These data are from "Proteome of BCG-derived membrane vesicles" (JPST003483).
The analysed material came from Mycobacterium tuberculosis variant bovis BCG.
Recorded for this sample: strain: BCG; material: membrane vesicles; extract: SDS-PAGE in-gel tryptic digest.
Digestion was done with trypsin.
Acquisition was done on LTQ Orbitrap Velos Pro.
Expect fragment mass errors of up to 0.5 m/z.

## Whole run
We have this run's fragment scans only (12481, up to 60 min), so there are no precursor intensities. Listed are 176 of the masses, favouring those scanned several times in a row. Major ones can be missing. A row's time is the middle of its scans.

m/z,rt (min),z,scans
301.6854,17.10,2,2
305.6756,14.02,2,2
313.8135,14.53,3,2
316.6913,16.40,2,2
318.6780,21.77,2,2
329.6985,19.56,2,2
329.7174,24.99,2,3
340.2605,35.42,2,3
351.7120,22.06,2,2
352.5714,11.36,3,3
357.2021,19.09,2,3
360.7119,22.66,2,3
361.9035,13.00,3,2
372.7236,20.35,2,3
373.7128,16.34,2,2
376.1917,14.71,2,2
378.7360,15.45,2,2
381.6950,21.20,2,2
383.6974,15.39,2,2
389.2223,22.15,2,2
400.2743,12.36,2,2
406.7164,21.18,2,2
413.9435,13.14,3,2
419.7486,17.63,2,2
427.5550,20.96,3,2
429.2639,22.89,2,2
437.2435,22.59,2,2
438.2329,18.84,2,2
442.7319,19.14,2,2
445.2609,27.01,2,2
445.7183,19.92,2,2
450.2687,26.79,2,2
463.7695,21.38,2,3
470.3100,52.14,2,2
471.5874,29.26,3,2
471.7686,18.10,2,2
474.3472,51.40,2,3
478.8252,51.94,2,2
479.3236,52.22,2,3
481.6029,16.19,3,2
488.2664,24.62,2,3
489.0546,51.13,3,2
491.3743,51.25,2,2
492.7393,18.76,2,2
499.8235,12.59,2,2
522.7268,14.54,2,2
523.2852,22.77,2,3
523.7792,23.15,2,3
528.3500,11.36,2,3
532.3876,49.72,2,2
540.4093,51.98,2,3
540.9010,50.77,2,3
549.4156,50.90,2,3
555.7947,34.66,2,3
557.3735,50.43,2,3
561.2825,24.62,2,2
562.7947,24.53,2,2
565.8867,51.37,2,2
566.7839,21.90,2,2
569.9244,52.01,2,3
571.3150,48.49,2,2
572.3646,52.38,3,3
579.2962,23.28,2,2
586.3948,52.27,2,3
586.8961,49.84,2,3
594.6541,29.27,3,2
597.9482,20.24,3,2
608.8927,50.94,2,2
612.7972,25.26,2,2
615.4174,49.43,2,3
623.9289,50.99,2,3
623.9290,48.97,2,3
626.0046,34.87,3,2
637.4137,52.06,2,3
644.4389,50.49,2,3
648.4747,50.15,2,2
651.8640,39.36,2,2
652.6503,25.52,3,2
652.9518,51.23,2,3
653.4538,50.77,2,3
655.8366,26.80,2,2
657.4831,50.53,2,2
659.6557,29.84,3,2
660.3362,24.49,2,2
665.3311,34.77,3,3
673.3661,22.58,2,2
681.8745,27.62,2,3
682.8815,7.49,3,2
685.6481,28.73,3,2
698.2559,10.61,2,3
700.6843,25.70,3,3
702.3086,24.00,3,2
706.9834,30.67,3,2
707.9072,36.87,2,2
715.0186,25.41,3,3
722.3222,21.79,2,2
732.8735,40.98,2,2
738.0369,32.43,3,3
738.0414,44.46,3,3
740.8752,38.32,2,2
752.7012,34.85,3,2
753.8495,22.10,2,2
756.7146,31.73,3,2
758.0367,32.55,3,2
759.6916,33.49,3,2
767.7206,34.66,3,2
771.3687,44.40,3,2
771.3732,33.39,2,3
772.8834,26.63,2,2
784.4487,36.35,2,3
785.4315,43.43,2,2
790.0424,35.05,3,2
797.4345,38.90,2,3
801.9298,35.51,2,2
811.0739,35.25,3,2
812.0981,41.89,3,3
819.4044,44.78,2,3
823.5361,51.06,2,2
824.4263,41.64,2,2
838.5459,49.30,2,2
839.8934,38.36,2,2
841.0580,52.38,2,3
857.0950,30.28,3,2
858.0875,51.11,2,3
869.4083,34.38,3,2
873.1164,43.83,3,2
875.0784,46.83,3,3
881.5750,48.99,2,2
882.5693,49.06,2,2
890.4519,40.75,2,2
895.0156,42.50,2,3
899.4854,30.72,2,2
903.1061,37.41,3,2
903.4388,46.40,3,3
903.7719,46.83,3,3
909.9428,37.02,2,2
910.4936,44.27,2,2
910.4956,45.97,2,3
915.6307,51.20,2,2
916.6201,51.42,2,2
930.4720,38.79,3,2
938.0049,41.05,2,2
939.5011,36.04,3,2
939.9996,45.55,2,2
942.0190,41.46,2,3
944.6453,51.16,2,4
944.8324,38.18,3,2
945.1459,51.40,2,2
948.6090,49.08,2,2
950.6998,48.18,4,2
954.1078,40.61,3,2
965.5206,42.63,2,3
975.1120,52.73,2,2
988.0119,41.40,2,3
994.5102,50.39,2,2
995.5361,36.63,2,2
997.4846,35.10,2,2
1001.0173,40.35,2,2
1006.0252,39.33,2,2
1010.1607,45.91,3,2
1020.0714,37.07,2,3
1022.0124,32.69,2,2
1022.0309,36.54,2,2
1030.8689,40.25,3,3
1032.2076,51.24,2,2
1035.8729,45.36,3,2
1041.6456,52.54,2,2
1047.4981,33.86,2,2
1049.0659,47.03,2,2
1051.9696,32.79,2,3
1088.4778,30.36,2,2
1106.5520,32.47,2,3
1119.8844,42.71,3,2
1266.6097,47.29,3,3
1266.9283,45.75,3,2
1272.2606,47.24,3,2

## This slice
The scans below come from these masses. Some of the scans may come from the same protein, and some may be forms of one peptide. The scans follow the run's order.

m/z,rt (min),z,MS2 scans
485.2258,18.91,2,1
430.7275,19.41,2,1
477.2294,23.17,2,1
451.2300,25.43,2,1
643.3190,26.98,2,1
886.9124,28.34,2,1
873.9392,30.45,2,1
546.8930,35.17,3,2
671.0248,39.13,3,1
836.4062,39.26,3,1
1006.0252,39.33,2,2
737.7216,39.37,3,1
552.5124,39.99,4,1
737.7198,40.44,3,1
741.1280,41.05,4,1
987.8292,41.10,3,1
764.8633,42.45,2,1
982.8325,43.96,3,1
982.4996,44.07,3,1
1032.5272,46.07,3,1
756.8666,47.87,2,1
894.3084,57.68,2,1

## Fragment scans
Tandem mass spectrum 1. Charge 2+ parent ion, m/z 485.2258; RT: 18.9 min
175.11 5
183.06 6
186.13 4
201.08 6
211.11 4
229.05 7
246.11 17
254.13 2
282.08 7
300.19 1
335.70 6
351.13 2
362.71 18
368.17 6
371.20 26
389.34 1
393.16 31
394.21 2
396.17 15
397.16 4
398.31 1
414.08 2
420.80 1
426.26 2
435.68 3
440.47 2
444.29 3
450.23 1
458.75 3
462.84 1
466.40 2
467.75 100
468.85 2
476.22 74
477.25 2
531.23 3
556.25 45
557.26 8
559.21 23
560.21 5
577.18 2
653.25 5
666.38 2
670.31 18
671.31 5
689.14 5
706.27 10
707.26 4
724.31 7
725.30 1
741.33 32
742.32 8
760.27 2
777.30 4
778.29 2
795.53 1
Suggested sequence: EVANYM(ox)AR (confident)
Peak identities:
175.11 5 y1
183.06 6 n/a
186.13 4 n/a
201.08 6 a2
211.11 4 b2-H2O
229.05 7 n/a
246.11 17 y2
254.13 2 n/a
282.08 7 b3-H2O
300.19 1 n/a
335.70 6 y5 2+
351.13 2 n/a
362.71 18 n/a
368.17 6 n/a
371.20 26 y6 2+
389.34 1 n/a
393.16 31 y3
394.21 2 y3 13C
396.17 15 b4-H2O
397.16 4 n/a
398.31 1 n/a
414.08 2 n/a
420.80 1 n/a
426.26 2 n/a
435.68 3 n/a
440.47 2 n/a
444.29 3 n/a
450.23 1 n/a
458.75 3 n/a
462.84 1 n/a
466.40 2 n/a
467.75 100 n/a
468.85 2 n/a
476.22 74 precursor-H2O 2+
477.25 2 n/a
531.23 3 n/a
556.25 45 y4
557.26 8 y4 13C
559.21 23 b5-H2O
560.21 5 n/a
577.18 2 n/a
653.25 5 y5-NH3
666.38 2 n/a
670.31 18 y5
671.31 5 y5 13C
689.14 5 n/a
706.27 10 b6-H2O
707.26 4 n/a
724.31 7 n/a
725.30 1 n/a
741.33 32 y6
742.32 8 y6 13C
760.27 2 n/a
777.30 4 b7-H2O
778.29 2 n/a
795.53 1 n/a

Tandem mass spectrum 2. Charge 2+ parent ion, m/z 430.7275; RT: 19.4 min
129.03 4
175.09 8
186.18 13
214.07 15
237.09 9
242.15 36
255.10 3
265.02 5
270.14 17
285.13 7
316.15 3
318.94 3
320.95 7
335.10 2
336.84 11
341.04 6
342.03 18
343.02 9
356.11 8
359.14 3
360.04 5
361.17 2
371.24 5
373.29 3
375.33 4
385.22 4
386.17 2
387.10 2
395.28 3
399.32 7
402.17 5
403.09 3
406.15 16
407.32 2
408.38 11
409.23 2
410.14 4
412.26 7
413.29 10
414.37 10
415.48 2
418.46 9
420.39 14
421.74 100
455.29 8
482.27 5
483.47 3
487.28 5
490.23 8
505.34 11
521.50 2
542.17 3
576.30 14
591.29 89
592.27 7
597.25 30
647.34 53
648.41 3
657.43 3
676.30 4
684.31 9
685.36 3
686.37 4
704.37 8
Suggested sequence: NVAAVAC(cam)R (fairly confident)
Peak identities:
129.03 4 n/a
175.09 8 y1
186.18 13 a2
214.07 15 b2
237.09 9 n/a
242.15 36 n/a
255.10 3 n/a
265.02 5 n/a
270.14 17 n/a
285.13 7 b3
316.15 3 n/a
318.94 3 n/a
320.95 7 n/a
335.10 2 y2
336.84 11 n/a
341.04 6 n/a
342.03 18 n/a
343.02 9 n/a
356.11 8 b4
359.14 3 n/a
360.04 5 n/a
361.17 2 n/a
371.24 5 n/a
373.29 3 n/a
375.33 4 n/a
385.22 4 n/a
386.17 2 n/a
387.10 2 n/a
395.28 3 n/a
399.32 7 n/a
402.17 5 n/a
403.09 3 n/a
406.15 16 y3
407.32 2 y3 13C
408.38 11 n/a
409.23 2 n/a
410.14 4 n/a
412.26 7 n/a
413.29 10 n/a
414.37 10 n/a
415.48 2 n/a
418.46 9 n/a
420.39 14 n/a
421.74 100 precursor-H2O 2+
455.29 8 b5
482.27 5 n/a
483.47 3 n/a
487.28 5 n/a
490.23 8 n/a
505.34 11 y4
521.50 2 n/a
542.17 3 n/a
576.30 14 y5
591.29 89 n/a
592.27 7 n/a
597.25 30 n/a
647.34 53 y6
648.41 3 y6 13C
657.43 3 n/a
676.30 4 n/a
684.31 9 n/a
685.36 3 n/a
686.37 4 b7
704.37 8 n/a

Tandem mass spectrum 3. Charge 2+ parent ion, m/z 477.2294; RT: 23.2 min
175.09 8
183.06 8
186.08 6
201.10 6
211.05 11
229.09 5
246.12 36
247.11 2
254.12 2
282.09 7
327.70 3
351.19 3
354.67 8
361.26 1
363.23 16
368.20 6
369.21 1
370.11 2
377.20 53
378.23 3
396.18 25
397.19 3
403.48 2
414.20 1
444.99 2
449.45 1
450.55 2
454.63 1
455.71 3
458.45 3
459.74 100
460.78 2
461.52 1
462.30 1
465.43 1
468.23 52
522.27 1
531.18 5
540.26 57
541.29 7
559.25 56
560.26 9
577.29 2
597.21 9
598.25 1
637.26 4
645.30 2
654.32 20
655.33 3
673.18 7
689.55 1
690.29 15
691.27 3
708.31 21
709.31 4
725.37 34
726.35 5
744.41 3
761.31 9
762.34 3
Against scan 1, the neutral mass is about 15.99 Da lighter. Shared peaks include that scan's y1 and y2. Moved by the same mass, divided by the ion's charge: that scan's y3 to 377.20, y4 to 540.26, y5 to 654.32, y5 2+ to 327.70, y6 to 725.37.
Suggested sequence: EVANYMAR (confident)
Peak identities:
175.09 8 y1
183.06 8 n/a
186.08 6 n/a
201.10 6 a2
211.05 11 b2-H2O
229.09 5 n/a
246.12 36 y2
247.11 2 n/a
254.12 2 n/a
282.09 7 b3-H2O
327.70 3 y5 2+
351.19 3 n/a
354.67 8 n/a
361.26 1 n/a
363.23 16 y6 2+
368.20 6 n/a
369.21 1 n/a
370.11 2 n/a
377.20 53 y3
378.23 3 y3 13C
396.18 25 b4-H2O
397.19 3 n/a
403.48 2 n/a
414.20 1 b4
444.99 2 n/a
449.45 1 n/a
450.55 2 n/a
454.63 1 n/a
455.71 3 n/a
458.45 3 n/a
459.74 100 n/a
460.78 2 n/a
461.52 1 n/a
462.30 1 n/a
465.43 1 n/a
468.23 52 precursor-H2O 2+
522.27 1 n/a
531.18 5 n/a
540.26 57 y4
541.29 7 y4 13C
559.25 56 b5-H2O
560.26 9 n/a
577.29 2 b5
597.21 9 n/a
598.25 1 n/a
637.26 4 y5-NH3
645.30 2 n/a
654.32 20 y5
655.33 3 y5 13C
673.18 7 n/a
689.55 1 n/a
690.29 15 b6-H2O
691.27 3 n/a
708.31 21 b6
709.31 4 b6 13C
725.37 34 y6
726.35 5 y6 13C
744.41 3 n/a
761.31 9 b7-H2O
762.34 3 n/a

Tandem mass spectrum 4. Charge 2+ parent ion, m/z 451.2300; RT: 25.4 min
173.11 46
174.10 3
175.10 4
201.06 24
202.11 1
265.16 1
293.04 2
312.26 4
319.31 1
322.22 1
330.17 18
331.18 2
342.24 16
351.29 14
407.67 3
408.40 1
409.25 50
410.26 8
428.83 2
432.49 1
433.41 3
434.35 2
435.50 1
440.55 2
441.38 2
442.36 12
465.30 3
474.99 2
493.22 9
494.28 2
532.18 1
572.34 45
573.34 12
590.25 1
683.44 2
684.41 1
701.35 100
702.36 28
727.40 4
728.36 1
Suggested sequence: SIEYPHR (confident)
Peak identities:
173.11 46 a2
174.10 3 n/a
175.10 4 y1
201.06 24 b2
202.11 1 n/a
265.16 1 n/a
293.04 2 n/a
312.26 4 n/a
319.31 1 n/a
322.22 1 n/a
330.17 18 b3
331.18 2 n/a
342.24 16 y5-H2O 2+
351.29 14 y5 2+
407.67 3 y6 2+
408.40 1 n/a
409.25 50 y3
410.26 8 y3 13C
428.83 2 n/a
432.49 1 n/a
433.41 3 n/a
434.35 2 n/a
435.50 1 n/a
440.55 2 n/a
441.38 2 n/a
442.36 12 precursor-H2O 2+
465.30 3 a4
474.99 2 n/a
493.22 9 b4
494.28 2 b4 13C
532.18 1 n/a
572.34 45 y4
573.34 12 y4 13C
590.25 1 b5
683.44 2 y5-H2O
684.41 1 n/a
701.35 100 y5
702.36 28 y5 13C
727.40 4 b6
728.36 1 b6 13C

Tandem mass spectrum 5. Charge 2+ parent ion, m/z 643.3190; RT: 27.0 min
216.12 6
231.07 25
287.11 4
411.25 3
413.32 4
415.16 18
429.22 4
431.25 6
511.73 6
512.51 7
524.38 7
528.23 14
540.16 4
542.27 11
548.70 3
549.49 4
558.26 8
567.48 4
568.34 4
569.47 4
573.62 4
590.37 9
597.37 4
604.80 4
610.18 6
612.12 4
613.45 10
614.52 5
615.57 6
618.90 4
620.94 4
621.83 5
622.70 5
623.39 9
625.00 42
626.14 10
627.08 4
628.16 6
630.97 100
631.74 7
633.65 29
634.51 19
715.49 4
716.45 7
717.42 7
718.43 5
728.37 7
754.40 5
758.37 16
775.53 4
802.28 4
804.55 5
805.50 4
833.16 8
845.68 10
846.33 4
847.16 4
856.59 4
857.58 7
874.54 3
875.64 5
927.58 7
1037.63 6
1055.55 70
Suggested sequence: VEAEVLSQAQPD (confident)
Peak identities:
216.12 6 n/a
231.07 25 y2
287.11 4 n/a
411.25 3 b4-H2O
413.32 4 n/a
415.16 18 n/a
429.22 4 b4
431.25 6 n/a
511.73 6 n/a
512.51 7 n/a
524.38 7 n/a
528.23 14 b5
540.16 4 n/a
542.27 11 n/a
548.70 3 n/a
549.49 4 n/a
558.26 8 y5
567.48 4 n/a
568.34 4 n/a
569.47 4 n/a
573.62 4 n/a
590.37 9 n/a
597.37 4 n/a
604.80 4 n/a
610.18 6 n/a
612.12 4 n/a
613.45 10 a6
614.52 5 n/a
615.57 6 n/a
618.90 4 n/a
620.94 4 n/a
621.83 5 n/a
622.70 5 n/a
623.39 9 b6-H2O
625.00 42 n/a
626.14 10 n/a
627.08 4 n/a
628.16 6 n/a
630.97 100 n/a
631.74 7 n/a
633.65 29 n/a
634.51 19 n/a
715.49 4 n/a
716.45 7 n/a
717.42 7 n/a
718.43 5 n/a
728.37 7 b7
754.40 5 n/a
758.37 16 y7
775.53 4 n/a
802.28 4 n/a
804.55 5 n/a
805.50 4 n/a
833.16 8 n/a
845.68 10 n/a
846.33 4 n/a
847.16 4 n/a
856.59 4 b8
857.58 7 n/a
874.54 3 n/a
875.64 5 n/a
927.58 7 b9
1037.63 6 b10-H2O
1055.55 70 b10

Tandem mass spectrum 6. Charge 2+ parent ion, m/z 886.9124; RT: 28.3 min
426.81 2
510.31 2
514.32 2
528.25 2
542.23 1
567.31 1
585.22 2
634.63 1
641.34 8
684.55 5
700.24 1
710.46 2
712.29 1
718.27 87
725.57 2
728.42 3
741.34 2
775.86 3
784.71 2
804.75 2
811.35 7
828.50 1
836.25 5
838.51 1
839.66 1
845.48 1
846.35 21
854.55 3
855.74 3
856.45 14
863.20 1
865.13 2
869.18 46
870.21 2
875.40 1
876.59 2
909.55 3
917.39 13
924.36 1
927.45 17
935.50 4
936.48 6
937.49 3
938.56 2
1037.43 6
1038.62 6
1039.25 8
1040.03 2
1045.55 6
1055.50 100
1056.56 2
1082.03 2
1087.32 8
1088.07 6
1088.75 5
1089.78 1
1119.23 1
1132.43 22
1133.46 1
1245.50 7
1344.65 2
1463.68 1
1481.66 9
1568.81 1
Against scan 5, this peptide measures about 487.19 Da heavier. The peaks in common include that scan's b7, b8, b9 and b10. Moved by the same mass: scan 5's y2 to 718.27 (y7 here), y5 to 1045.55 (y10 here), y7 to 1245.50 (y12 here).
Suggested sequence: VEAEVLSQAQPDDVSAD (confident)
Peak identities:
426.81 2 n/a
510.31 2 n/a
514.32 2 n/a
528.25 2 n/a
542.23 1 n/a
567.31 1 n/a
585.22 2 n/a
634.63 1 n/a
641.34 8 b6
684.55 5 n/a
700.24 1 n/a
710.46 2 b7-H2O
712.29 1 n/a
718.27 87 y7
725.57 2 n/a
728.42 3 b7
741.34 2 n/a
775.86 3 n/a
784.71 2 n/a
804.75 2 n/a
811.35 7 n/a
828.50 1 n/a
836.25 5 n/a
838.51 1 n/a
839.66 1 n/a
845.48 1 n/a
846.35 21 y8
854.55 3 n/a
855.74 3 n/a
856.45 14 b8
863.20 1 n/a
865.13 2 n/a
869.18 46 n/a
870.21 2 n/a
875.40 1 n/a
876.59 2 n/a
909.55 3 b9-H2O
917.39 13 y9
924.36 1 n/a
927.45 17 b9
935.50 4 n/a
936.48 6 n/a
937.49 3 n/a
938.56 2 n/a
1037.43 6 b10-H2O
1038.62 6 b10-NH3
1039.25 8 n/a
1040.03 2 n/a
1045.55 6 y10
1055.50 100 b10
1056.56 2 b10 13C
1082.03 2 n/a
1087.32 8 n/a
1088.07 6 n/a
1088.75 5 n/a
1089.78 1 n/a
1119.23 1 n/a
1132.43 22 y11
1133.46 1 y11 13C
1245.50 7 y12
1344.65 2 n/a
1463.68 1 b14-H2O
1481.66 9 b14
1568.81 1 n/a

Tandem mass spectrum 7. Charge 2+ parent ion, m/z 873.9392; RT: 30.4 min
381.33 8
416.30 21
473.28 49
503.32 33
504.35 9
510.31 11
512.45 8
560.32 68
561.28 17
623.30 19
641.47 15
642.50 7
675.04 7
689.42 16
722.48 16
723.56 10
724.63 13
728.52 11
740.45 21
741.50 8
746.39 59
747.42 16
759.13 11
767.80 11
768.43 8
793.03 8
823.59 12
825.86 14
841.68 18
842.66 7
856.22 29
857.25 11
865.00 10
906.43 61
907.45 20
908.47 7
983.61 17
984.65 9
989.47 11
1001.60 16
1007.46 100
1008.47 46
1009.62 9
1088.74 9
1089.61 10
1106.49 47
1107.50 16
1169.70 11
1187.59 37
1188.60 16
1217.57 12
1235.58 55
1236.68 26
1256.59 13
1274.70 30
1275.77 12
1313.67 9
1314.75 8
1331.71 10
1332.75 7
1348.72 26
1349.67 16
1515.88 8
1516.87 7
Suggested sequence: LVSVIEVTC(cam)GESGPSGR (confident)
Peak identities:
381.33 8 b4-H2O
416.30 21 y4
473.28 49 y5
503.32 33 n/a
504.35 9 n/a
510.31 11 n/a
512.45 8 b5
560.32 68 y6
561.28 17 y6 13C
623.30 19 n/a
641.47 15 b6
642.50 7 b6 13C
675.04 7 y13 2+
689.42 16 y7
722.48 16 b7-H2O
723.56 10 b7-H2O 13C
724.63 13 y14 2+
728.52 11 n/a
740.45 21 b7
741.50 8 b7 13C
746.39 59 y8
747.42 16 y8 13C
759.13 11 n/a
767.80 11 y15 2+
768.43 8 n/a
793.03 8 n/a
823.59 12 b8-H2O
825.86 14 n/a
841.68 18 b8
842.66 7 b8 13C
856.22 29 n/a
857.25 11 n/a
865.00 10 precursor-H2O 2+
906.43 61 y9
907.45 20 y9 13C
908.47 7 n/a
983.61 17 b9-H2O
984.65 9 b9-H2O 13C
989.47 11 y10-H2O
1001.60 16 b9
1007.46 100 y10
1008.47 46 y10 13C
1009.62 9 n/a
1088.74 9 n/a
1089.61 10 n/a
1106.49 47 y11
1107.50 16 y11 13C
1169.70 11 b11-H2O
1187.59 37 b11
1188.60 16 b11 13C
1217.57 12 y12-H2O
1235.58 55 y12
1236.68 26 y12 13C
1256.59 13 b12-H2O
1274.70 30 b12
1275.77 12 b12 13C
1313.67 9 b13-H2O
1314.75 8 b13-H2O 13C
1331.71 10 b13
1332.75 7 b13 13C
1348.72 26 y13
1349.67 16 y13 13C
1515.88 8 b15
1516.87 7 n/a

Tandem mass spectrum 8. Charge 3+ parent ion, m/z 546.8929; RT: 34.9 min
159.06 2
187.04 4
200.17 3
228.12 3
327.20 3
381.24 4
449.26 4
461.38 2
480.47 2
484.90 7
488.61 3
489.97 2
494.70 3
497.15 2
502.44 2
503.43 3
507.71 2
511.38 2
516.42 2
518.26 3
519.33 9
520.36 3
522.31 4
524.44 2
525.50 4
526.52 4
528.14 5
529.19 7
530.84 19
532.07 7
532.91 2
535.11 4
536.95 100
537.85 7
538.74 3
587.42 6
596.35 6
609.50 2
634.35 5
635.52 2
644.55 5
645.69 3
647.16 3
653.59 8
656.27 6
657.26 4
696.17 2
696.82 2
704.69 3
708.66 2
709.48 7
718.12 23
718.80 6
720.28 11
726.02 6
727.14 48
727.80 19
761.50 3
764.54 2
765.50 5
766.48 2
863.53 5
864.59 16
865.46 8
Suggested sequence: no reliable match

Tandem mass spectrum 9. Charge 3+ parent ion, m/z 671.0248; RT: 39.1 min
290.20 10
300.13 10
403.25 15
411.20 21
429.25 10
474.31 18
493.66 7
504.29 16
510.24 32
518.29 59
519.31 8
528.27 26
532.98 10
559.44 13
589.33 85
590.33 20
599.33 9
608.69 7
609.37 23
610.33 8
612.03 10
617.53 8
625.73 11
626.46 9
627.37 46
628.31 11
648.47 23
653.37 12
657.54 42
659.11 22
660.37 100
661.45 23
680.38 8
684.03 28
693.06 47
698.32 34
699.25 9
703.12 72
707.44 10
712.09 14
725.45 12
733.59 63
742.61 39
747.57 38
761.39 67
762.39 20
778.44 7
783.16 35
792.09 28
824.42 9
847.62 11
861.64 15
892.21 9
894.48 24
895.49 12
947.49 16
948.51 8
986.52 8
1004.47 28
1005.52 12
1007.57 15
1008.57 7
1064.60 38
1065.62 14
Suggested sequence: EVAEVVAPVLGWTAADIDR (confident)
Peak identities:
290.20 10 y2
300.13 10 b3
403.25 15 y3
411.20 21 b4-H2O
429.25 10 b4
474.31 18 y8 2+
493.66 7 y9-H2O 2+
504.29 16 b10 2+
510.24 32 b5-H2O
518.29 59 y4
519.31 8 y4 13C
528.27 26 b5
532.98 10 b11 2+
559.44 13 y10 2+
589.33 85 y5
590.33 20 y5 13C
599.33 9 a6
608.69 7 y11 2+
609.37 23 n/a
610.33 8 n/a
612.03 10 n/a
617.53 8 n/a
625.73 11 n/a
626.46 9 n/a
627.37 46 b6
628.31 11 b6 13C
648.47 23 y12-H2O 2+
653.37 12 n/a
657.54 42 y12 2+
659.11 22 n/a
660.37 100 y6
661.45 23 y6 13C
680.38 8 b7-H2O
684.03 28 y13-H2O 2+
693.06 47 y13 2+
698.32 34 b7
699.25 9 b7 13C
703.12 72 b14-H2O 2+
707.44 10 n/a
712.09 14 b14 2+
725.45 12 n/a
733.59 63 n/a
742.61 39 y14 2+
747.57 38 b15 2+
761.39 67 y7
762.39 20 y7 13C
778.44 7 b8-NH3
783.16 35 n/a
792.09 28 y15 2+
824.42 9 n/a
847.62 11 y16-H2O 2+
861.64 15 b17 2+
892.21 9 y17 2+
894.48 24 b9
895.49 12 b9 13C
947.49 16 y8
948.51 8 y8 13C
986.52 8 y9-H2O
1004.47 28 y9
1005.52 12 y9 13C
1007.57 15 b10
1008.57 7 b10 13C
1064.60 38 b11
1065.62 14 b11 13C

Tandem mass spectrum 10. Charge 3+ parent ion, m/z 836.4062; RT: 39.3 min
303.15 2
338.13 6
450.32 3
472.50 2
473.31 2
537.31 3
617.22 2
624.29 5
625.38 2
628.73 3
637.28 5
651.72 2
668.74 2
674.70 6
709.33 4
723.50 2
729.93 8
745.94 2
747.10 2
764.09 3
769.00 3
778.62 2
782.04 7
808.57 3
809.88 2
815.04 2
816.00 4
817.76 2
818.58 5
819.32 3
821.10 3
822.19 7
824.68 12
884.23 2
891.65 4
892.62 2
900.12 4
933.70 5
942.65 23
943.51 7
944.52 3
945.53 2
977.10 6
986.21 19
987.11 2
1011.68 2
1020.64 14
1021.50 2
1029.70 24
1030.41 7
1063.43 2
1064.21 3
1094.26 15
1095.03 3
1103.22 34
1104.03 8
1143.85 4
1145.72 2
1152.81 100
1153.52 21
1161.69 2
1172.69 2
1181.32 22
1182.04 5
Suggested sequence: DHDELVLPVGQELEHATSSFVGQ (confident)
Peak identities:
303.15 2 y3
338.13 6 n/a
450.32 3 y4
472.50 2 n/a
473.31 2 n/a
537.31 3 y5
617.22 2 n/a
624.29 5 y6
625.38 2 y6 13C
628.73 3 n/a
637.28 5 n/a
651.72 2 n/a
668.74 2 n/a
674.70 6 n/a
709.33 4 b6
723.50 2 b13 2+
729.93 8 b20-H2O 3+
745.94 2 n/a
747.10 2 n/a
764.09 3 n/a
769.00 3 n/a
778.62 2 n/a
782.04 7 n/a
808.57 3 n/a
809.88 2 n/a
815.04 2 n/a
816.00 4 n/a
817.76 2 n/a
818.58 5 n/a
819.32 3 n/a
821.10 3 n/a
822.19 7 n/a
824.68 12 n/a
884.23 2 n/a
891.65 4 n/a
892.62 2 n/a
900.12 4 y17 2+
933.70 5 n/a
942.65 23 b17 2+
943.51 7 n/a
944.52 3 n/a
945.53 2 n/a
977.10 6 n/a
986.21 19 b18 2+
987.11 2 n/a
1011.68 2 n/a
1020.64 14 b19-H2O 2+
1021.50 2 n/a
1029.70 24 b19 2+
1030.41 7 n/a
1063.43 2 n/a
1064.21 3 n/a
1094.26 15 b20-H2O 2+
1095.03 3 n/a
1103.22 34 b20 2+
1104.03 8 n/a
1143.85 4 n/a
1145.72 2 n/a
1152.81 100 b21 2+
1153.52 21 n/a
1161.69 2 n/a
1172.69 2 n/a
1181.32 22 b22 2+
1182.04 5 n/a

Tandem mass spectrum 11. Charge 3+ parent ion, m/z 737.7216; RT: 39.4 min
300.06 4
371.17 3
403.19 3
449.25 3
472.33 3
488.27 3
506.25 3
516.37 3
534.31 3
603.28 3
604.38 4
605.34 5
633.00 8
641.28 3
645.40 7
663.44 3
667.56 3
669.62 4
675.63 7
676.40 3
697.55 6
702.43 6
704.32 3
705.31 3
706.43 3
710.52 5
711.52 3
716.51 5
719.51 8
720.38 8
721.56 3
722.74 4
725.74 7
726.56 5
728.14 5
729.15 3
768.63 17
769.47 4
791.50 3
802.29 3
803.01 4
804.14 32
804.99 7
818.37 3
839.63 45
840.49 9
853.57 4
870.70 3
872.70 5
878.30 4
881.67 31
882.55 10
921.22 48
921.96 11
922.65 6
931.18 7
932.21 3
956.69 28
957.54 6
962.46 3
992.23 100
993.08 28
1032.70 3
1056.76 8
Suggested sequence: VEAAYAAAAEGALH(cam)LEDILAR (tentative) / VEAAYAAAAEGALHLE(cam)DILAR (doubtful) / VEAAYAAAAEGALHLED(cam)ILAR (doubtful)
Positional isomers that this scan does not fully resolve.
Peak identities, taking the likeliest candidate:
300.06 4 b3
371.17 3 b4
403.19 3 n/a
449.25 3 n/a
472.33 3 y4
488.27 3 n/a
506.25 3 n/a
516.37 3 n/a
534.31 3 b5
603.28 3 n/a
604.38 4 y10 2+
605.34 5 b6
633.00 8 y11 2+
641.28 3 n/a
645.40 7 n/a
663.44 3 n/a
667.56 3 n/a
669.62 4 n/a
675.63 7 n/a
676.40 3 n/a
697.55 6 y12 2+
702.43 6 n/a
704.32 3 n/a
705.31 3 n/a
706.43 3 n/a
710.52 5 n/a
711.52 3 n/a
716.51 5 y6
719.51 8 n/a
720.38 8 n/a
721.56 3 n/a
722.74 4 n/a
725.74 7 n/a
726.56 5 n/a
728.14 5 n/a
729.15 3 n/a
768.63 17 y14 2+
769.47 4 n/a
791.50 3 n/a
802.29 3 n/a
803.01 4 n/a
804.14 32 y15 2+
804.99 7 n/a
818.37 3 b9
839.63 45 y16 2+
840.49 9 n/a
853.57 4 n/a
870.70 3 n/a
872.70 5 n/a
878.30 4 n/a
881.67 31 n/a
882.55 10 n/a
921.22 48 y17 2+
921.96 11 n/a
922.65 6 n/a
931.18 7 n/a
932.21 3 n/a
956.69 28 y18 2+
957.54 6 n/a
962.46 3 n/a
992.23 100 y19 2+
993.08 28 n/a
1032.70 3 n/a
1056.76 8 n/a

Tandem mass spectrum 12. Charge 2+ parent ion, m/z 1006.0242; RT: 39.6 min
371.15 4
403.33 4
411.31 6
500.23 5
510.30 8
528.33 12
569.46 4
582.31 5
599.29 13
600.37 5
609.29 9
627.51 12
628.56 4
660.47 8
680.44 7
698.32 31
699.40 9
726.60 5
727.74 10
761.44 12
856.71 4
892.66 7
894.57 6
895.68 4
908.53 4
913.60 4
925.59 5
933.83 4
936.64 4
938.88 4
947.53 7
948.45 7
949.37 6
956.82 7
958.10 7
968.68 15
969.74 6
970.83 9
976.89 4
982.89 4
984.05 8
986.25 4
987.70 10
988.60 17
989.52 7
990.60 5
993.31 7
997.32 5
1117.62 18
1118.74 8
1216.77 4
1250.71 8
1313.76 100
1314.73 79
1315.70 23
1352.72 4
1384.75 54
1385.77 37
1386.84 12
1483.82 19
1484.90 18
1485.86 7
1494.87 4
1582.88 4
The same neutral mass as scan 9, in a different charge state and at about the same time. The peaks in common include that scan's b5, b6, b7, b9, y3, y6, y7 and y8.
Suggested sequence: EVAEVVAPVLGWTAADIDR (confident)
Peak identities:
371.15 4 n/a
403.33 4 y3
411.31 6 b4-H2O
500.23 5 n/a
510.30 8 b5-H2O
528.33 12 b5
569.46 4 n/a
582.31 5 n/a
599.29 13 a6
600.37 5 n/a
609.29 9 b6-H2O
627.51 12 b6
628.56 4 b6 13C
660.47 8 y6
680.44 7 b7-H2O
698.32 31 b7
699.40 9 b7 13C
726.60 5 n/a
727.74 10 n/a
761.44 12 y7
856.71 4 y16 2+
892.66 7 n/a
894.57 6 b9
895.68 4 b9 13C
908.53 4 n/a
913.60 4 n/a
925.59 5 n/a
933.83 4 n/a
936.64 4 n/a
938.88 4 n/a
947.53 7 y8
948.45 7 n/a
949.37 6 n/a
956.82 7 n/a
958.10 7 n/a
968.68 15 n/a
969.74 6 n/a
970.83 9 n/a
976.89 4 n/a
982.89 4 n/a
984.05 8 n/a
986.25 4 n/a
987.70 10 n/a
988.60 17 n/a
989.52 7 n/a
990.60 5 n/a
993.31 7 n/a
997.32 5 n/a
1117.62 18 y10
1118.74 8 y10 13C
1216.77 4 y11
1250.71 8 b12
1313.76 100 y12
1314.73 79 y12 13C
1315.70 23 n/a
1352.72 4 n/a
1384.75 54 y13
1385.77 37 y13 13C
1386.84 12 n/a
1483.82 19 y14
1484.90 18 y14 13C
1485.86 7 n/a
1494.87 4 n/a
1582.88 4 y15

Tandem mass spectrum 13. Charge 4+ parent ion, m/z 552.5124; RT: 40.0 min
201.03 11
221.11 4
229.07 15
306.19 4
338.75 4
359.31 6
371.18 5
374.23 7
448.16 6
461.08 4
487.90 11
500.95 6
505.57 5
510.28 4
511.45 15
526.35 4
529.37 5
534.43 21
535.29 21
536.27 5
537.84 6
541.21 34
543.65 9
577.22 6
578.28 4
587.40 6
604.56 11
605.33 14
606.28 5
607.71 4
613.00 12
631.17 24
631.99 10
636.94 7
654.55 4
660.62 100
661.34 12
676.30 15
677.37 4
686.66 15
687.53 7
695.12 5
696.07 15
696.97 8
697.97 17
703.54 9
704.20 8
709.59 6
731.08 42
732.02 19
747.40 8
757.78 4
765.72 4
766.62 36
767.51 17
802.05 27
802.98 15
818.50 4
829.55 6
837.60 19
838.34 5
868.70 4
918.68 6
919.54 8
Suggested sequence: VEAAYAAAAEGALHLEDILAR plus an iron(III) ion in place of three protons (+52.911 Da), site not determined (fairly confident)
Peak identities:
201.03 11 a2
221.11 4 n/a
229.07 15 b2
306.19 4 n/a
338.75 4 n/a
359.31 6 y3
371.18 5 b4
374.23 7 n/a
448.16 6 n/a
461.08 4 n/a
487.90 11 y13 3+
500.95 6 n/a
505.57 5 n/a
510.28 4 n/a
511.45 15 y14 3+
526.35 4 n/a
529.37 5 n/a
534.43 21 b5
535.29 21 n/a
536.27 5 n/a
537.84 6 n/a
541.21 34 n/a
543.65 9 n/a
577.22 6 n/a
578.28 4 n/a
587.40 6 y5
604.56 11 n/a
605.33 14 b6
606.28 5 b6 13C
607.71 4 n/a
613.00 12 n/a
631.17 24 n/a
631.99 10 n/a
636.94 7 n/a
654.55 4 n/a
660.62 100 y19 3+
661.34 12 n/a
676.30 15 b7
677.37 4 b7 13C
686.66 15 n/a
687.53 7 n/a
695.12 5 n/a
696.07 15 n/a
696.97 8 n/a
697.97 17 n/a
703.54 9 y20 3+
704.20 8 n/a
709.59 6 n/a
731.08 42 y13 2+
732.02 19 n/a
747.40 8 b8
757.78 4 n/a
765.72 4 n/a
766.62 36 y14 2+
767.51 17 n/a
802.05 27 y15 2+ or b16-H2O 2+
802.98 15 n/a
818.50 4 b9
829.55 6 n/a
837.60 19 y16 2+
838.34 5 n/a
868.70 4 n/a
918.68 6 n/a
919.54 8 n/a

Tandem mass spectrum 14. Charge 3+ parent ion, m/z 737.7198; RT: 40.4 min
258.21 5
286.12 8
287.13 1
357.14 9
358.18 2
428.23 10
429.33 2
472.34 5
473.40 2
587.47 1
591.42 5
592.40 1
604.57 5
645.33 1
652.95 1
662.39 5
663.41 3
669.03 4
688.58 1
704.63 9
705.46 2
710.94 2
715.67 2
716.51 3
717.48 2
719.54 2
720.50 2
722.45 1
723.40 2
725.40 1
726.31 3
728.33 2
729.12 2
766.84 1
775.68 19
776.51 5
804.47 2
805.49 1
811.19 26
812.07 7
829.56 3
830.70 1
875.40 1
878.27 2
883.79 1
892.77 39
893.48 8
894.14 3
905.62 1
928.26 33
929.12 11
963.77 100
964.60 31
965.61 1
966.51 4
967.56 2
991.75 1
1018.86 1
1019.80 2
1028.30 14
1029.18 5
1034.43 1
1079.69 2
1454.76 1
Suggested sequence: (cam)-VEAAYAAAAEGALHLEDILAR (leaning)
Peak identities:
258.21 5 a2
286.12 8 b2
287.13 1 n/a
357.14 9 b3
358.18 2 b3 13C
428.23 10 b4
429.33 2 b4 13C
472.34 5 y4
473.40 2 y4 13C
587.47 1 n/a
591.42 5 b5
592.40 1 b5 13C
604.57 5 y11 2+
645.33 1 n/a
652.95 1 n/a
662.39 5 b6
663.41 3 n/a
669.03 4 y12 2+
688.58 1 n/a
704.63 9 y13 2+
705.46 2 n/a
710.94 2 n/a
715.67 2 n/a
716.51 3 y6
717.48 2 y6 13C
719.54 2 n/a
720.50 2 n/a
722.45 1 n/a
723.40 2 n/a
725.40 1 n/a
726.31 3 n/a
728.33 2 n/a
729.12 2 n/a
766.84 1 n/a
775.68 19 y15 2+
776.51 5 n/a
804.47 2 b8
805.49 1 b8 13C
811.19 26 y16 2+
812.07 7 n/a
829.56 3 y7
830.70 1 y7 13C
875.40 1 n/a
878.27 2 n/a
883.79 1 n/a
892.77 39 y17 2+
893.48 8 n/a
894.14 3 n/a
905.62 1 n/a
928.26 33 y18 2+
929.12 11 n/a
963.77 100 y19 2+
964.60 31 n/a
965.61 1 n/a
966.51 4 y8
967.56 2 y8 13C
991.75 1 n/a
1018.86 1 n/a
1019.80 2 n/a
1028.30 14 y20 2+
1029.18 5 n/a
1034.43 1 n/a
1079.69 2 n/a
1454.76 1 n/a

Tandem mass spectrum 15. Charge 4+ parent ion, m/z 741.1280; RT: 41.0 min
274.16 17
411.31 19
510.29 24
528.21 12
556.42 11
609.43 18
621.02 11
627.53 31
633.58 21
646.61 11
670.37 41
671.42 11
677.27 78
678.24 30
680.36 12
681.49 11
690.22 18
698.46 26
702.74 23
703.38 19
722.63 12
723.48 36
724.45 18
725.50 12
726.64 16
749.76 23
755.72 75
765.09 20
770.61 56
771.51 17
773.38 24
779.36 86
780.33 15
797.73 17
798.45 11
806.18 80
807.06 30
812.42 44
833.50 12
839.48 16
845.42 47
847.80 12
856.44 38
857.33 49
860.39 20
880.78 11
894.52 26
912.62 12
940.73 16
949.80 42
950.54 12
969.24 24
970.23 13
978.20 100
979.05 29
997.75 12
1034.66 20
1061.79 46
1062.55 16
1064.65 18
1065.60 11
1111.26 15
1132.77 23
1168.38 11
Against scan 9, this peptide measures about 950.43 Da heavier. Recurring here: that scan's b6, b7, b9 and b11. Moved by the same mass, divided by the ion's charge: scan 9's y8 2+ to 949.80 (y16 2+ here), y10 2+ to 1034.66 (y18 2+ here), y12 2+ to 1132.77 (y20 2+ here), y13 2+ to 1168.38 (y21 2+ here).
Suggested sequence: EVAEVVAPVLGWTAADIDREVANYM(ox)AR (confident)
Peak identities:
274.16 17 n/a
411.31 19 n/a
510.29 24 b5-H2O
528.21 12 n/a
556.42 11 y4
609.43 18 b6-H2O
621.02 11 y10 2+
627.53 31 b6
633.58 21 n/a
646.61 11 n/a
670.37 41 y5
671.42 11 y5 13C
677.27 78 n/a
678.24 30 n/a
680.36 12 n/a
681.49 11 n/a
690.22 18 n/a
698.46 26 b7
702.74 23 n/a
703.38 19 n/a
722.63 12 n/a
723.48 36 y19 3+ or y6-H2O
724.45 18 n/a
725.50 12 n/a
726.64 16 n/a
749.76 23 n/a
755.72 75 y20 3+
765.09 20 n/a
770.61 56 y13 2+
771.51 17 n/a
773.38 24 n/a
779.36 86 y21 3+
780.33 15 n/a
797.73 17 n/a
798.45 11 n/a
806.18 80 y14 2+
807.06 30 n/a
812.42 44 y22 3+
833.50 12 n/a
839.48 16 n/a
845.42 47 y23 3+
847.80 12 n/a
856.44 38 y15 2+
857.33 49 n/a
860.39 20 n/a
880.78 11 n/a
894.52 26 b9
912.62 12 n/a
940.73 16 n/a
949.80 42 y16 2+
950.54 12 n/a
969.24 24 n/a
970.23 13 n/a
978.20 100 y17 2+
979.05 29 n/a
997.75 12 n/a
1034.66 20 y18 2+
1061.79 46 b20 2+
1062.55 16 n/a
1064.65 18 b11
1065.60 11 b11 13C
1111.26 15 b21 2+
1132.77 23 y20 2+
1168.38 11 y21 2+

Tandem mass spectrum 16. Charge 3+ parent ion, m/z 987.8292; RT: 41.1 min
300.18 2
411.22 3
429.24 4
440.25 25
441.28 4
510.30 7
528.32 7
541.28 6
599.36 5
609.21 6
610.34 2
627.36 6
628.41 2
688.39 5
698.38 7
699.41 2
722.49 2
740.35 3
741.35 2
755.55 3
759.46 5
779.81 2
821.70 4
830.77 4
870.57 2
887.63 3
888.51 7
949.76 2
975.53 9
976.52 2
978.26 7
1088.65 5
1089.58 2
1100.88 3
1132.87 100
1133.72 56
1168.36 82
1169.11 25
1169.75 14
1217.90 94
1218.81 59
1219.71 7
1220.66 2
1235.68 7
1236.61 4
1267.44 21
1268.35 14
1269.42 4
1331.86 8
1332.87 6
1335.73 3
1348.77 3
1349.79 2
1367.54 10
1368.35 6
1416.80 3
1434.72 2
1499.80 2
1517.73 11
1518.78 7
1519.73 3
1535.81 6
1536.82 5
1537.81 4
The same neutral mass as scan 15, at another charge and at about the same time. Shared peaks include that scan's b6, b7, y20 2+ and y21 2+.
Suggested sequence: EVAEVVAPVLGWTAADIDREVANYM(ox)AR (fairly confident)
Peak identities:
300.18 2 b3
411.22 3 b4-H2O
429.24 4 b4
440.25 25 n/a
441.28 4 n/a
510.30 7 b5-H2O
528.32 7 b5
541.28 6 n/a
599.36 5 n/a
609.21 6 n/a
610.34 2 n/a
627.36 6 b6
628.41 2 b6 13C
688.39 5 n/a
698.38 7 b7
699.41 2 b7 13C
722.49 2 n/a
740.35 3 n/a
741.35 2 n/a
755.55 3 n/a
759.46 5 n/a
779.81 2 n/a
821.70 4 n/a
830.77 4 n/a
870.57 2 n/a
887.63 3 n/a
888.51 7 n/a
949.76 2 n/a
975.53 9 n/a
976.52 2 n/a
978.26 7 n/a
1088.65 5 n/a
1089.58 2 n/a
1100.88 3 n/a
1132.87 100 y20 2+
1133.72 56 n/a
1168.36 82 y21 2+
1169.11 25 n/a
1169.75 14 n/a
1217.90 94 y22 2+
1218.81 59 n/a
1219.71 7 n/a
1220.66 2 n/a
1235.68 7 n/a
1236.61 4 n/a
1267.44 21 y23 2+
1268.35 14 n/a
1269.42 4 n/a
1331.86 8 y24 2+
1332.87 6 n/a
1335.73 3 y11-H2O
1348.77 3 n/a
1349.79 2 n/a
1367.54 10 y25 2+
1368.35 6 n/a
1416.80 3 y26 2+
1434.72 2 n/a
1499.80 2 n/a
1517.73 11 n/a
1518.78 7 n/a
1519.73 3 n/a
1535.81 6 n/a
1536.82 5 n/a
1537.81 4 n/a

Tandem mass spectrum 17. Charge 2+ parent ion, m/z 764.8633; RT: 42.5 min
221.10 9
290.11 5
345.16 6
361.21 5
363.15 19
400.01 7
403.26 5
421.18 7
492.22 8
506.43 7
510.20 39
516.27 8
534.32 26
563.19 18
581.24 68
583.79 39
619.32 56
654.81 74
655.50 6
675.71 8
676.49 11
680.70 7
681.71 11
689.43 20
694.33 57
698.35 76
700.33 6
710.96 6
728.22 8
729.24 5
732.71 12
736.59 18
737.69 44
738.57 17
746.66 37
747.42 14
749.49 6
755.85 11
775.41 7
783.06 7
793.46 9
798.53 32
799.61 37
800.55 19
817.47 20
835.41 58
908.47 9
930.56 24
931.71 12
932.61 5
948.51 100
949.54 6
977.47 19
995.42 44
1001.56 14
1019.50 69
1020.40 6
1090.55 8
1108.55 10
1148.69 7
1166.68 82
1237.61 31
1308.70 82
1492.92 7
Suggested sequence: YGSLISDVLAM(ox)AASD (fairly confident)
Peak identities:
221.10 9 y2 or b2
290.11 5 b3-H2O
345.16 6 y4-H2O
361.21 5 n/a
363.15 19 y4
400.01 7 n/a
403.26 5 b4-H2O
421.18 7 b4
492.22 8 y5-H2O
506.43 7 a5
510.20 39 y5
516.27 8 b5-H2O
534.32 26 b5
563.19 18 y6-H2O
581.24 68 y6
583.79 39 n/a
619.32 56 n/a
654.81 74 n/a
655.50 6 n/a
675.71 8 n/a
676.49 11 n/a
680.70 7 n/a
681.71 11 n/a
689.43 20 n/a
694.33 57 y7
698.35 76 n/a
700.33 6 n/a
710.96 6 n/a
728.22 8 n/a
729.24 5 n/a
732.71 12 n/a
736.59 18 n/a
737.69 44 n/a
738.57 17 n/a
746.66 37 n/a
747.42 14 n/a
749.49 6 n/a
755.85 11 precursor-H2O 2+
775.41 7 y8-H2O
783.06 7 n/a
793.46 9 y8
798.53 32 n/a
799.61 37 n/a
800.55 19 n/a
817.47 20 b8-H2O
835.41 58 b8
908.47 9 y9
930.56 24 b9-H2O
931.71 12 b9-H2O 13C
932.61 5 n/a
948.51 100 b9
949.54 6 b9 13C
977.47 19 y10-H2O
995.42 44 y10
1001.56 14 b10-H2O
1019.50 69 b10
1020.40 6 b10 13C
1090.55 8 y11-H2O
1108.55 10 y11
1148.69 7 b11-H2O
1166.68 82 b11
1237.61 31 b12
1308.70 82 y13 or b13
1492.92 7 n/a

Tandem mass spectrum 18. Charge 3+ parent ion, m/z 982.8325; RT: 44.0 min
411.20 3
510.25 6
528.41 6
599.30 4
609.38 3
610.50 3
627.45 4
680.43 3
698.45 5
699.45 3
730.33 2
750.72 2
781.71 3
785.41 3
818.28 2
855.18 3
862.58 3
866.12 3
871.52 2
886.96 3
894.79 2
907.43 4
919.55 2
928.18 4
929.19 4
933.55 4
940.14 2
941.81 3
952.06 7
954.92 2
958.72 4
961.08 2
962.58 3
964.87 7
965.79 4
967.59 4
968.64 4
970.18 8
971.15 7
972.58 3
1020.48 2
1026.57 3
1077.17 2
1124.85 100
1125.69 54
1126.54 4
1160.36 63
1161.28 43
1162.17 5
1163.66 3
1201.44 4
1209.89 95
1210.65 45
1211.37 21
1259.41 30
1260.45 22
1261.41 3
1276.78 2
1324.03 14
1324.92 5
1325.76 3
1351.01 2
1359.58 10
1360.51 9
Compared with scan 16, the neutral mass is about 14.99 Da lighter. The peaks in common include scan 16's b5, b6 and b7. Shifted by that mass, divided by the ion's charge: that scan's y21 2+ to 1160.36, y24 2+ to 1324.03, y25 2+ to 1359.58.
Suggested sequence: EVAEVVAPVLGWTAADIDREVAN(deam)YMAR (tentative) / EVAEVVAPVLGWTAADIDREVANYMAR via the M+1 peak (doubtful)
A deamidated peptide is hard to tell from a heavier isotope of the unmodified one.
Peak identities, taking the likeliest candidate:
411.20 3 n/a
510.25 6 n/a
528.41 6 b5
599.30 4 n/a
609.38 3 b6-H2O
610.50 3 n/a
627.45 4 b6
680.43 3 b7-H2O
698.45 5 b7
699.45 3 b7 13C
730.33 2 n/a
750.72 2 n/a
781.71 3 n/a
785.41 3 n/a
818.28 2 n/a
855.18 3 n/a
862.58 3 n/a
866.12 3 n/a
871.52 2 n/a
886.96 3 n/a
894.79 2 n/a
907.43 4 n/a
919.55 2 n/a
928.18 4 n/a
929.19 4 n/a
933.55 4 n/a
940.14 2 n/a
941.81 3 n/a
952.06 7 n/a
954.92 2 n/a
958.72 4 n/a
961.08 2 n/a
962.58 3 n/a
964.87 7 n/a
965.79 4 n/a
967.59 4 n/a
968.64 4 n/a
970.18 8 n/a
971.15 7 n/a
972.58 3 n/a
1020.48 2 n/a
1026.57 3 n/a
1077.17 2 n/a
1124.85 100 y20 2+
1125.69 54 n/a
1126.54 4 n/a
1160.36 63 y21 2+
1161.28 43 n/a
1162.17 5 n/a
1163.66 3 n/a
1201.44 4 n/a
1209.89 95 y22 2+
1210.65 45 n/a
1211.37 21 n/a
1259.41 30 y23 2+
1260.45 22 n/a
1261.41 3 n/a
1276.78 2 n/a
1324.03 14 y24 2+
1324.92 5 n/a
1325.76 3 n/a
1351.01 2 n/a
1359.58 10 y25 2+
1360.51 9 n/a

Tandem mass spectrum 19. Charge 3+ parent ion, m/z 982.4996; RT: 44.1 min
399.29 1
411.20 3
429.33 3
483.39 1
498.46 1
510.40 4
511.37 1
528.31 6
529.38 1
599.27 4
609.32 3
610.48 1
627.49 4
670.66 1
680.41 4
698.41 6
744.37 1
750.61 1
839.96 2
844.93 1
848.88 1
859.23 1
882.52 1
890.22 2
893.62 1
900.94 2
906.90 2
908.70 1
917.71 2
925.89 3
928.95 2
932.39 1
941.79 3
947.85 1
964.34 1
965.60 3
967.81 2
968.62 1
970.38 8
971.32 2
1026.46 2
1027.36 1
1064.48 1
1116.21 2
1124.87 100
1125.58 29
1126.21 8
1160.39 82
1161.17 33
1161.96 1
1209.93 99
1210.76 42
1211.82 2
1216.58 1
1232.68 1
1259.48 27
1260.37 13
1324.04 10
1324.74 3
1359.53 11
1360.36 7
Compared with scan 16, this peptide measures about 15.99 Da lighter. Recurring here: scan 16's b4, b5, b6 and b7. Moved by the same mass, divided by the ion's charge: scan 16's y20 2+ to 1124.87, y21 2+ to 1160.39, y22 2+ to 1209.93, y23 2+ to 1259.48, y24 2+ to 1324.04.
Suggested sequence: EVAEVVAPVLGWTAADIDREVANYMAR (fairly confident)
Peak identities:
399.29 1 n/a
411.20 3 b4-H2O
429.33 3 b4
483.39 1 n/a
498.46 1 n/a
510.40 4 b5-H2O
511.37 1 b5-H2O 13C
528.31 6 b5
529.38 1 b5 13C
599.27 4 n/a
609.32 3 b6-H2O
610.48 1 b6-H2O 13C
627.49 4 b6
670.66 1 n/a
680.41 4 b7-H2O
698.41 6 b7
744.37 1 n/a
750.61 1 n/a
839.96 2 n/a
844.93 1 n/a
848.88 1 n/a
859.23 1 n/a
882.52 1 n/a
890.22 2 n/a
893.62 1 n/a
900.94 2 n/a
906.90 2 n/a
908.70 1 n/a
917.71 2 n/a
925.89 3 n/a
928.95 2 n/a
932.39 1 n/a
941.79 3 y16 2+
947.85 1 n/a
964.34 1 n/a
965.60 3 n/a
967.81 2 n/a
968.62 1 n/a
970.38 8 y17 2+
971.32 2 n/a
1026.46 2 n/a
1027.36 1 n/a
1064.48 1 n/a
1116.21 2 n/a
1124.87 100 y20 2+
1125.58 29 n/a
1126.21 8 n/a
1160.39 82 y21 2+
1161.17 33 n/a
1161.96 1 n/a
1209.93 99 y22 2+
1210.76 42 n/a
1211.82 2 n/a
1216.58 1 n/a
1232.68 1 n/a
1259.48 27 y23 2+
1260.37 13 n/a
1324.04 10 y24 2+
1324.74 3 n/a
1359.53 11 y25 2+
1360.36 7 n/a

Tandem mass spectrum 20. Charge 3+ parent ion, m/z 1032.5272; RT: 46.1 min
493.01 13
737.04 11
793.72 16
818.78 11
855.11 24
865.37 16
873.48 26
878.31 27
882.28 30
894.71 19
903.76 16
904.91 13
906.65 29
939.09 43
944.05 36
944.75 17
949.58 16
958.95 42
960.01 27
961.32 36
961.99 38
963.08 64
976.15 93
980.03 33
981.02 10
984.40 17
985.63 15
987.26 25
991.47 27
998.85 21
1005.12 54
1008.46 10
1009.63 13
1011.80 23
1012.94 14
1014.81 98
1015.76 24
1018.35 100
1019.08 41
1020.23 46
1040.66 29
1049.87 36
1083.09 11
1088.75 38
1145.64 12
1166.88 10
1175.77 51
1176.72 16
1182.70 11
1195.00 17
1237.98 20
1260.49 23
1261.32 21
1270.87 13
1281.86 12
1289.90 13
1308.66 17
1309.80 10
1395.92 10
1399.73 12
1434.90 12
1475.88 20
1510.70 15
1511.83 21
Suggested sequence: YGSLISDVLAM(ox)AASDPSLLSPITEAPGYLK (fairly confident)
Peak identities:
493.01 13 n/a
737.04 11 n/a
793.72 16 y15 2+
818.78 11 n/a
855.11 24 n/a
865.37 16 n/a
873.48 26 n/a
878.31 27 y8
882.28 30 n/a
894.71 19 y17 2+
903.76 16 n/a
904.91 13 n/a
906.65 29 n/a
939.09 43 n/a
944.05 36 n/a
944.75 17 n/a
949.58 16 n/a
958.95 42 n/a
960.01 27 n/a
961.32 36 b19 2+
961.99 38 n/a
963.08 64 n/a
976.15 93 n/a
980.03 33 n/a
981.02 10 n/a
984.40 17 n/a
985.63 15 n/a
987.26 25 n/a
991.47 27 y9
998.85 21 n/a
1005.12 54 n/a
1008.46 10 n/a
1009.63 13 n/a
1011.80 23 n/a
1012.94 14 n/a
1014.81 98 n/a
1015.76 24 n/a
1018.35 100 n/a
1019.08 41 n/a
1020.23 46 n/a
1040.66 29 n/a
1049.87 36 n/a
1083.09 11 n/a
1088.75 38 y10
1145.64 12 n/a
1166.88 10 n/a
1175.77 51 y11
1176.72 16 y11 13C
1182.70 11 n/a
1195.00 17 n/a
1237.98 20 y24 2+
1260.49 23 b25 2+
1261.32 21 n/a
1270.87 13 n/a
1281.86 12 y25 2+
1289.90 13 n/a
1308.66 17 b13 or b26 2+
1309.80 10 n/a
1395.92 10 n/a
1399.73 12 n/a
1434.90 12 n/a
1475.88 20 n/a
1510.70 15 b15
1511.83 21 n/a

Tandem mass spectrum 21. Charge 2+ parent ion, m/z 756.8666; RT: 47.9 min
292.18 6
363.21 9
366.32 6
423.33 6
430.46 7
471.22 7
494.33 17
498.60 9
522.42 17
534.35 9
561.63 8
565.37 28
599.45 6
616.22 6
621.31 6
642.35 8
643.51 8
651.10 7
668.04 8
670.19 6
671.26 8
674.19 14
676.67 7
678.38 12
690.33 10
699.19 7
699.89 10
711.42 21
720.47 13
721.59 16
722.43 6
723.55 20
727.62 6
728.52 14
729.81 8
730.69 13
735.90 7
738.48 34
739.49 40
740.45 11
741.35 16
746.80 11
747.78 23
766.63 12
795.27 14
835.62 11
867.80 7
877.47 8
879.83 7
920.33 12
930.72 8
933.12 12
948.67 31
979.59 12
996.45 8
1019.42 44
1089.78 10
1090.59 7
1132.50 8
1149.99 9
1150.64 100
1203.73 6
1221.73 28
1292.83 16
Against scan 17, this peptide measures about 15.99 Da lighter. Shared peaks include that scan's b5, b8, b9 and y4. Shifted by that mass: scan 17's b11 to 1150.64, b12 to 1221.73, y5 to 494.33, y6 to 565.37, y7 to 678.38.
Suggested sequence: YGSLISDVLAMAASD (confident)
Peak identities:
292.18 6 y3
363.21 9 y4
366.32 6 n/a
423.33 6 n/a
430.46 7 n/a
471.22 7 n/a
494.33 17 y5
498.60 9 n/a
522.42 17 n/a
534.35 9 b5
561.63 8 n/a
565.37 28 y6
599.45 6 n/a
616.22 6 n/a
621.31 6 b6
642.35 8 n/a
643.51 8 n/a
651.10 7 n/a
668.04 8 n/a
670.19 6 n/a
671.26 8 n/a
674.19 14 n/a
676.67 7 n/a
678.38 12 y7
690.33 10 n/a
699.19 7 n/a
699.89 10 n/a
711.42 21 n/a
720.47 13 n/a
721.59 16 n/a
722.43 6 n/a
723.55 20 n/a
727.62 6 n/a
728.52 14 n/a
729.81 8 n/a
730.69 13 n/a
735.90 7 n/a
738.48 34 n/a
739.49 40 n/a
740.45 11 n/a
741.35 16 n/a
746.80 11 n/a
747.78 23 n/a
766.63 12 n/a
795.27 14 n/a
835.62 11 b8
867.80 7 n/a
877.47 8 n/a
879.83 7 n/a
920.33 12 n/a
930.72 8 n/a
933.12 12 n/a
948.67 31 b9
979.59 12 y10
996.45 8 n/a
1019.42 44 n/a
1089.78 10 n/a
1090.59 7 n/a
1132.50 8 n/a
1149.99 9 n/a
1150.64 100 b11
1203.73 6 b12-H2O
1221.73 28 b12
1292.83 16 y13 or b13

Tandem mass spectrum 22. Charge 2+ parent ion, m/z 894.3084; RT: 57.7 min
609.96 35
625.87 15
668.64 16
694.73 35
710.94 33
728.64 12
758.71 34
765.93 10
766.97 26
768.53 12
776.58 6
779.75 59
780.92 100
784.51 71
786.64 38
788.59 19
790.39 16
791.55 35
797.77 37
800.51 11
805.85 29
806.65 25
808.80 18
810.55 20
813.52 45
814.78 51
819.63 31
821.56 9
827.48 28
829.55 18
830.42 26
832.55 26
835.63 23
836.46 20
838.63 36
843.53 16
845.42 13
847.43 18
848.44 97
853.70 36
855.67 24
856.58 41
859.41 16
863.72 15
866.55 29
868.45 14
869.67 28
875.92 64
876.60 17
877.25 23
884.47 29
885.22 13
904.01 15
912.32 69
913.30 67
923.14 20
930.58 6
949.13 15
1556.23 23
Suggested sequence: no reliable match

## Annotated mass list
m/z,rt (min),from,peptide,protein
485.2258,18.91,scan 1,EVANYM(ox)AR,glpD2
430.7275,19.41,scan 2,NVAAVAC(cam)R,eccE5
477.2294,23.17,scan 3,EVANYMAR,glpD2
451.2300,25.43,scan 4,SIEYPHR,glpD2
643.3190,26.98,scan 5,VEAEVLSQAQPD,glpD2
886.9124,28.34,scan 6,VEAEVLSQAQPDDVSAD,glpD2
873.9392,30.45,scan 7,LVSVIEVTC(cam)GESGPSGR,eccE5
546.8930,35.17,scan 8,no label,-
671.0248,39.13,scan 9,EVAEVVAPVLGWTAADIDR,glpD2
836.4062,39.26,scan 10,DHDELVLPVGQELEHATSSFVGQ,eccE5
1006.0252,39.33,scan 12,EVAEVVAPVLGWTAADIDR,glpD2
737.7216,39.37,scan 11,VEAAYAAAAEGALH(cam)LEDILAR (only a guess),"glpD2, if the peptide is right"
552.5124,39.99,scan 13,"VEAAYAAAAEGALHLEDILAR plus an iron(III) ion in place of three protons (+52.911 Da), site not determined",glpD2
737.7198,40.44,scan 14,(cam)-VEAAYAAAAEGALHLEDILAR (uncertain),"glpD2, if the peptide is right"
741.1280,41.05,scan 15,EVAEVVAPVLGWTAADIDREVANYM(ox)AR,glpD2
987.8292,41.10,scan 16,EVAEVVAPVLGWTAADIDREVANYM(ox)AR,glpD2
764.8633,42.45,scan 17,YGSLISDVLAM(ox)AASD,glpD2
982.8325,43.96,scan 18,EVAEVVAPVLGWTAADIDREVAN(deam)YMAR (uncertain),glpD2
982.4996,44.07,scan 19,EVAEVVAPVLGWTAADIDREVANYMAR,glpD2
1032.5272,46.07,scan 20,YGSLISDVLAM(ox)AASDPSLLSPITEAPGYLK,glpD2
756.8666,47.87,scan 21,YGSLISDVLAMAASD,glpD2
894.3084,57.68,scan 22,no label,-

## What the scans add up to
- Scans 1, 3, 4, 5, 6, 9, 12, 13, 15, 16, 17, 18, 19, 20 and 21: 9 peptides of Glycerol-3-phosphate dehydrogenase 2 (glpD2, P9WN79). These scans cover residues 454-504, 509-515 and 522-565 of its 585 residues. Scans 11 and 14 may belong here too.
- Scans 2, 7 and 10: 3 peptides of ESX-5 secretion system protein EccE5 (eccE5, P9WJE3). These scans cover residues 115-131, 217-224 and 384-406 of its 406 residues.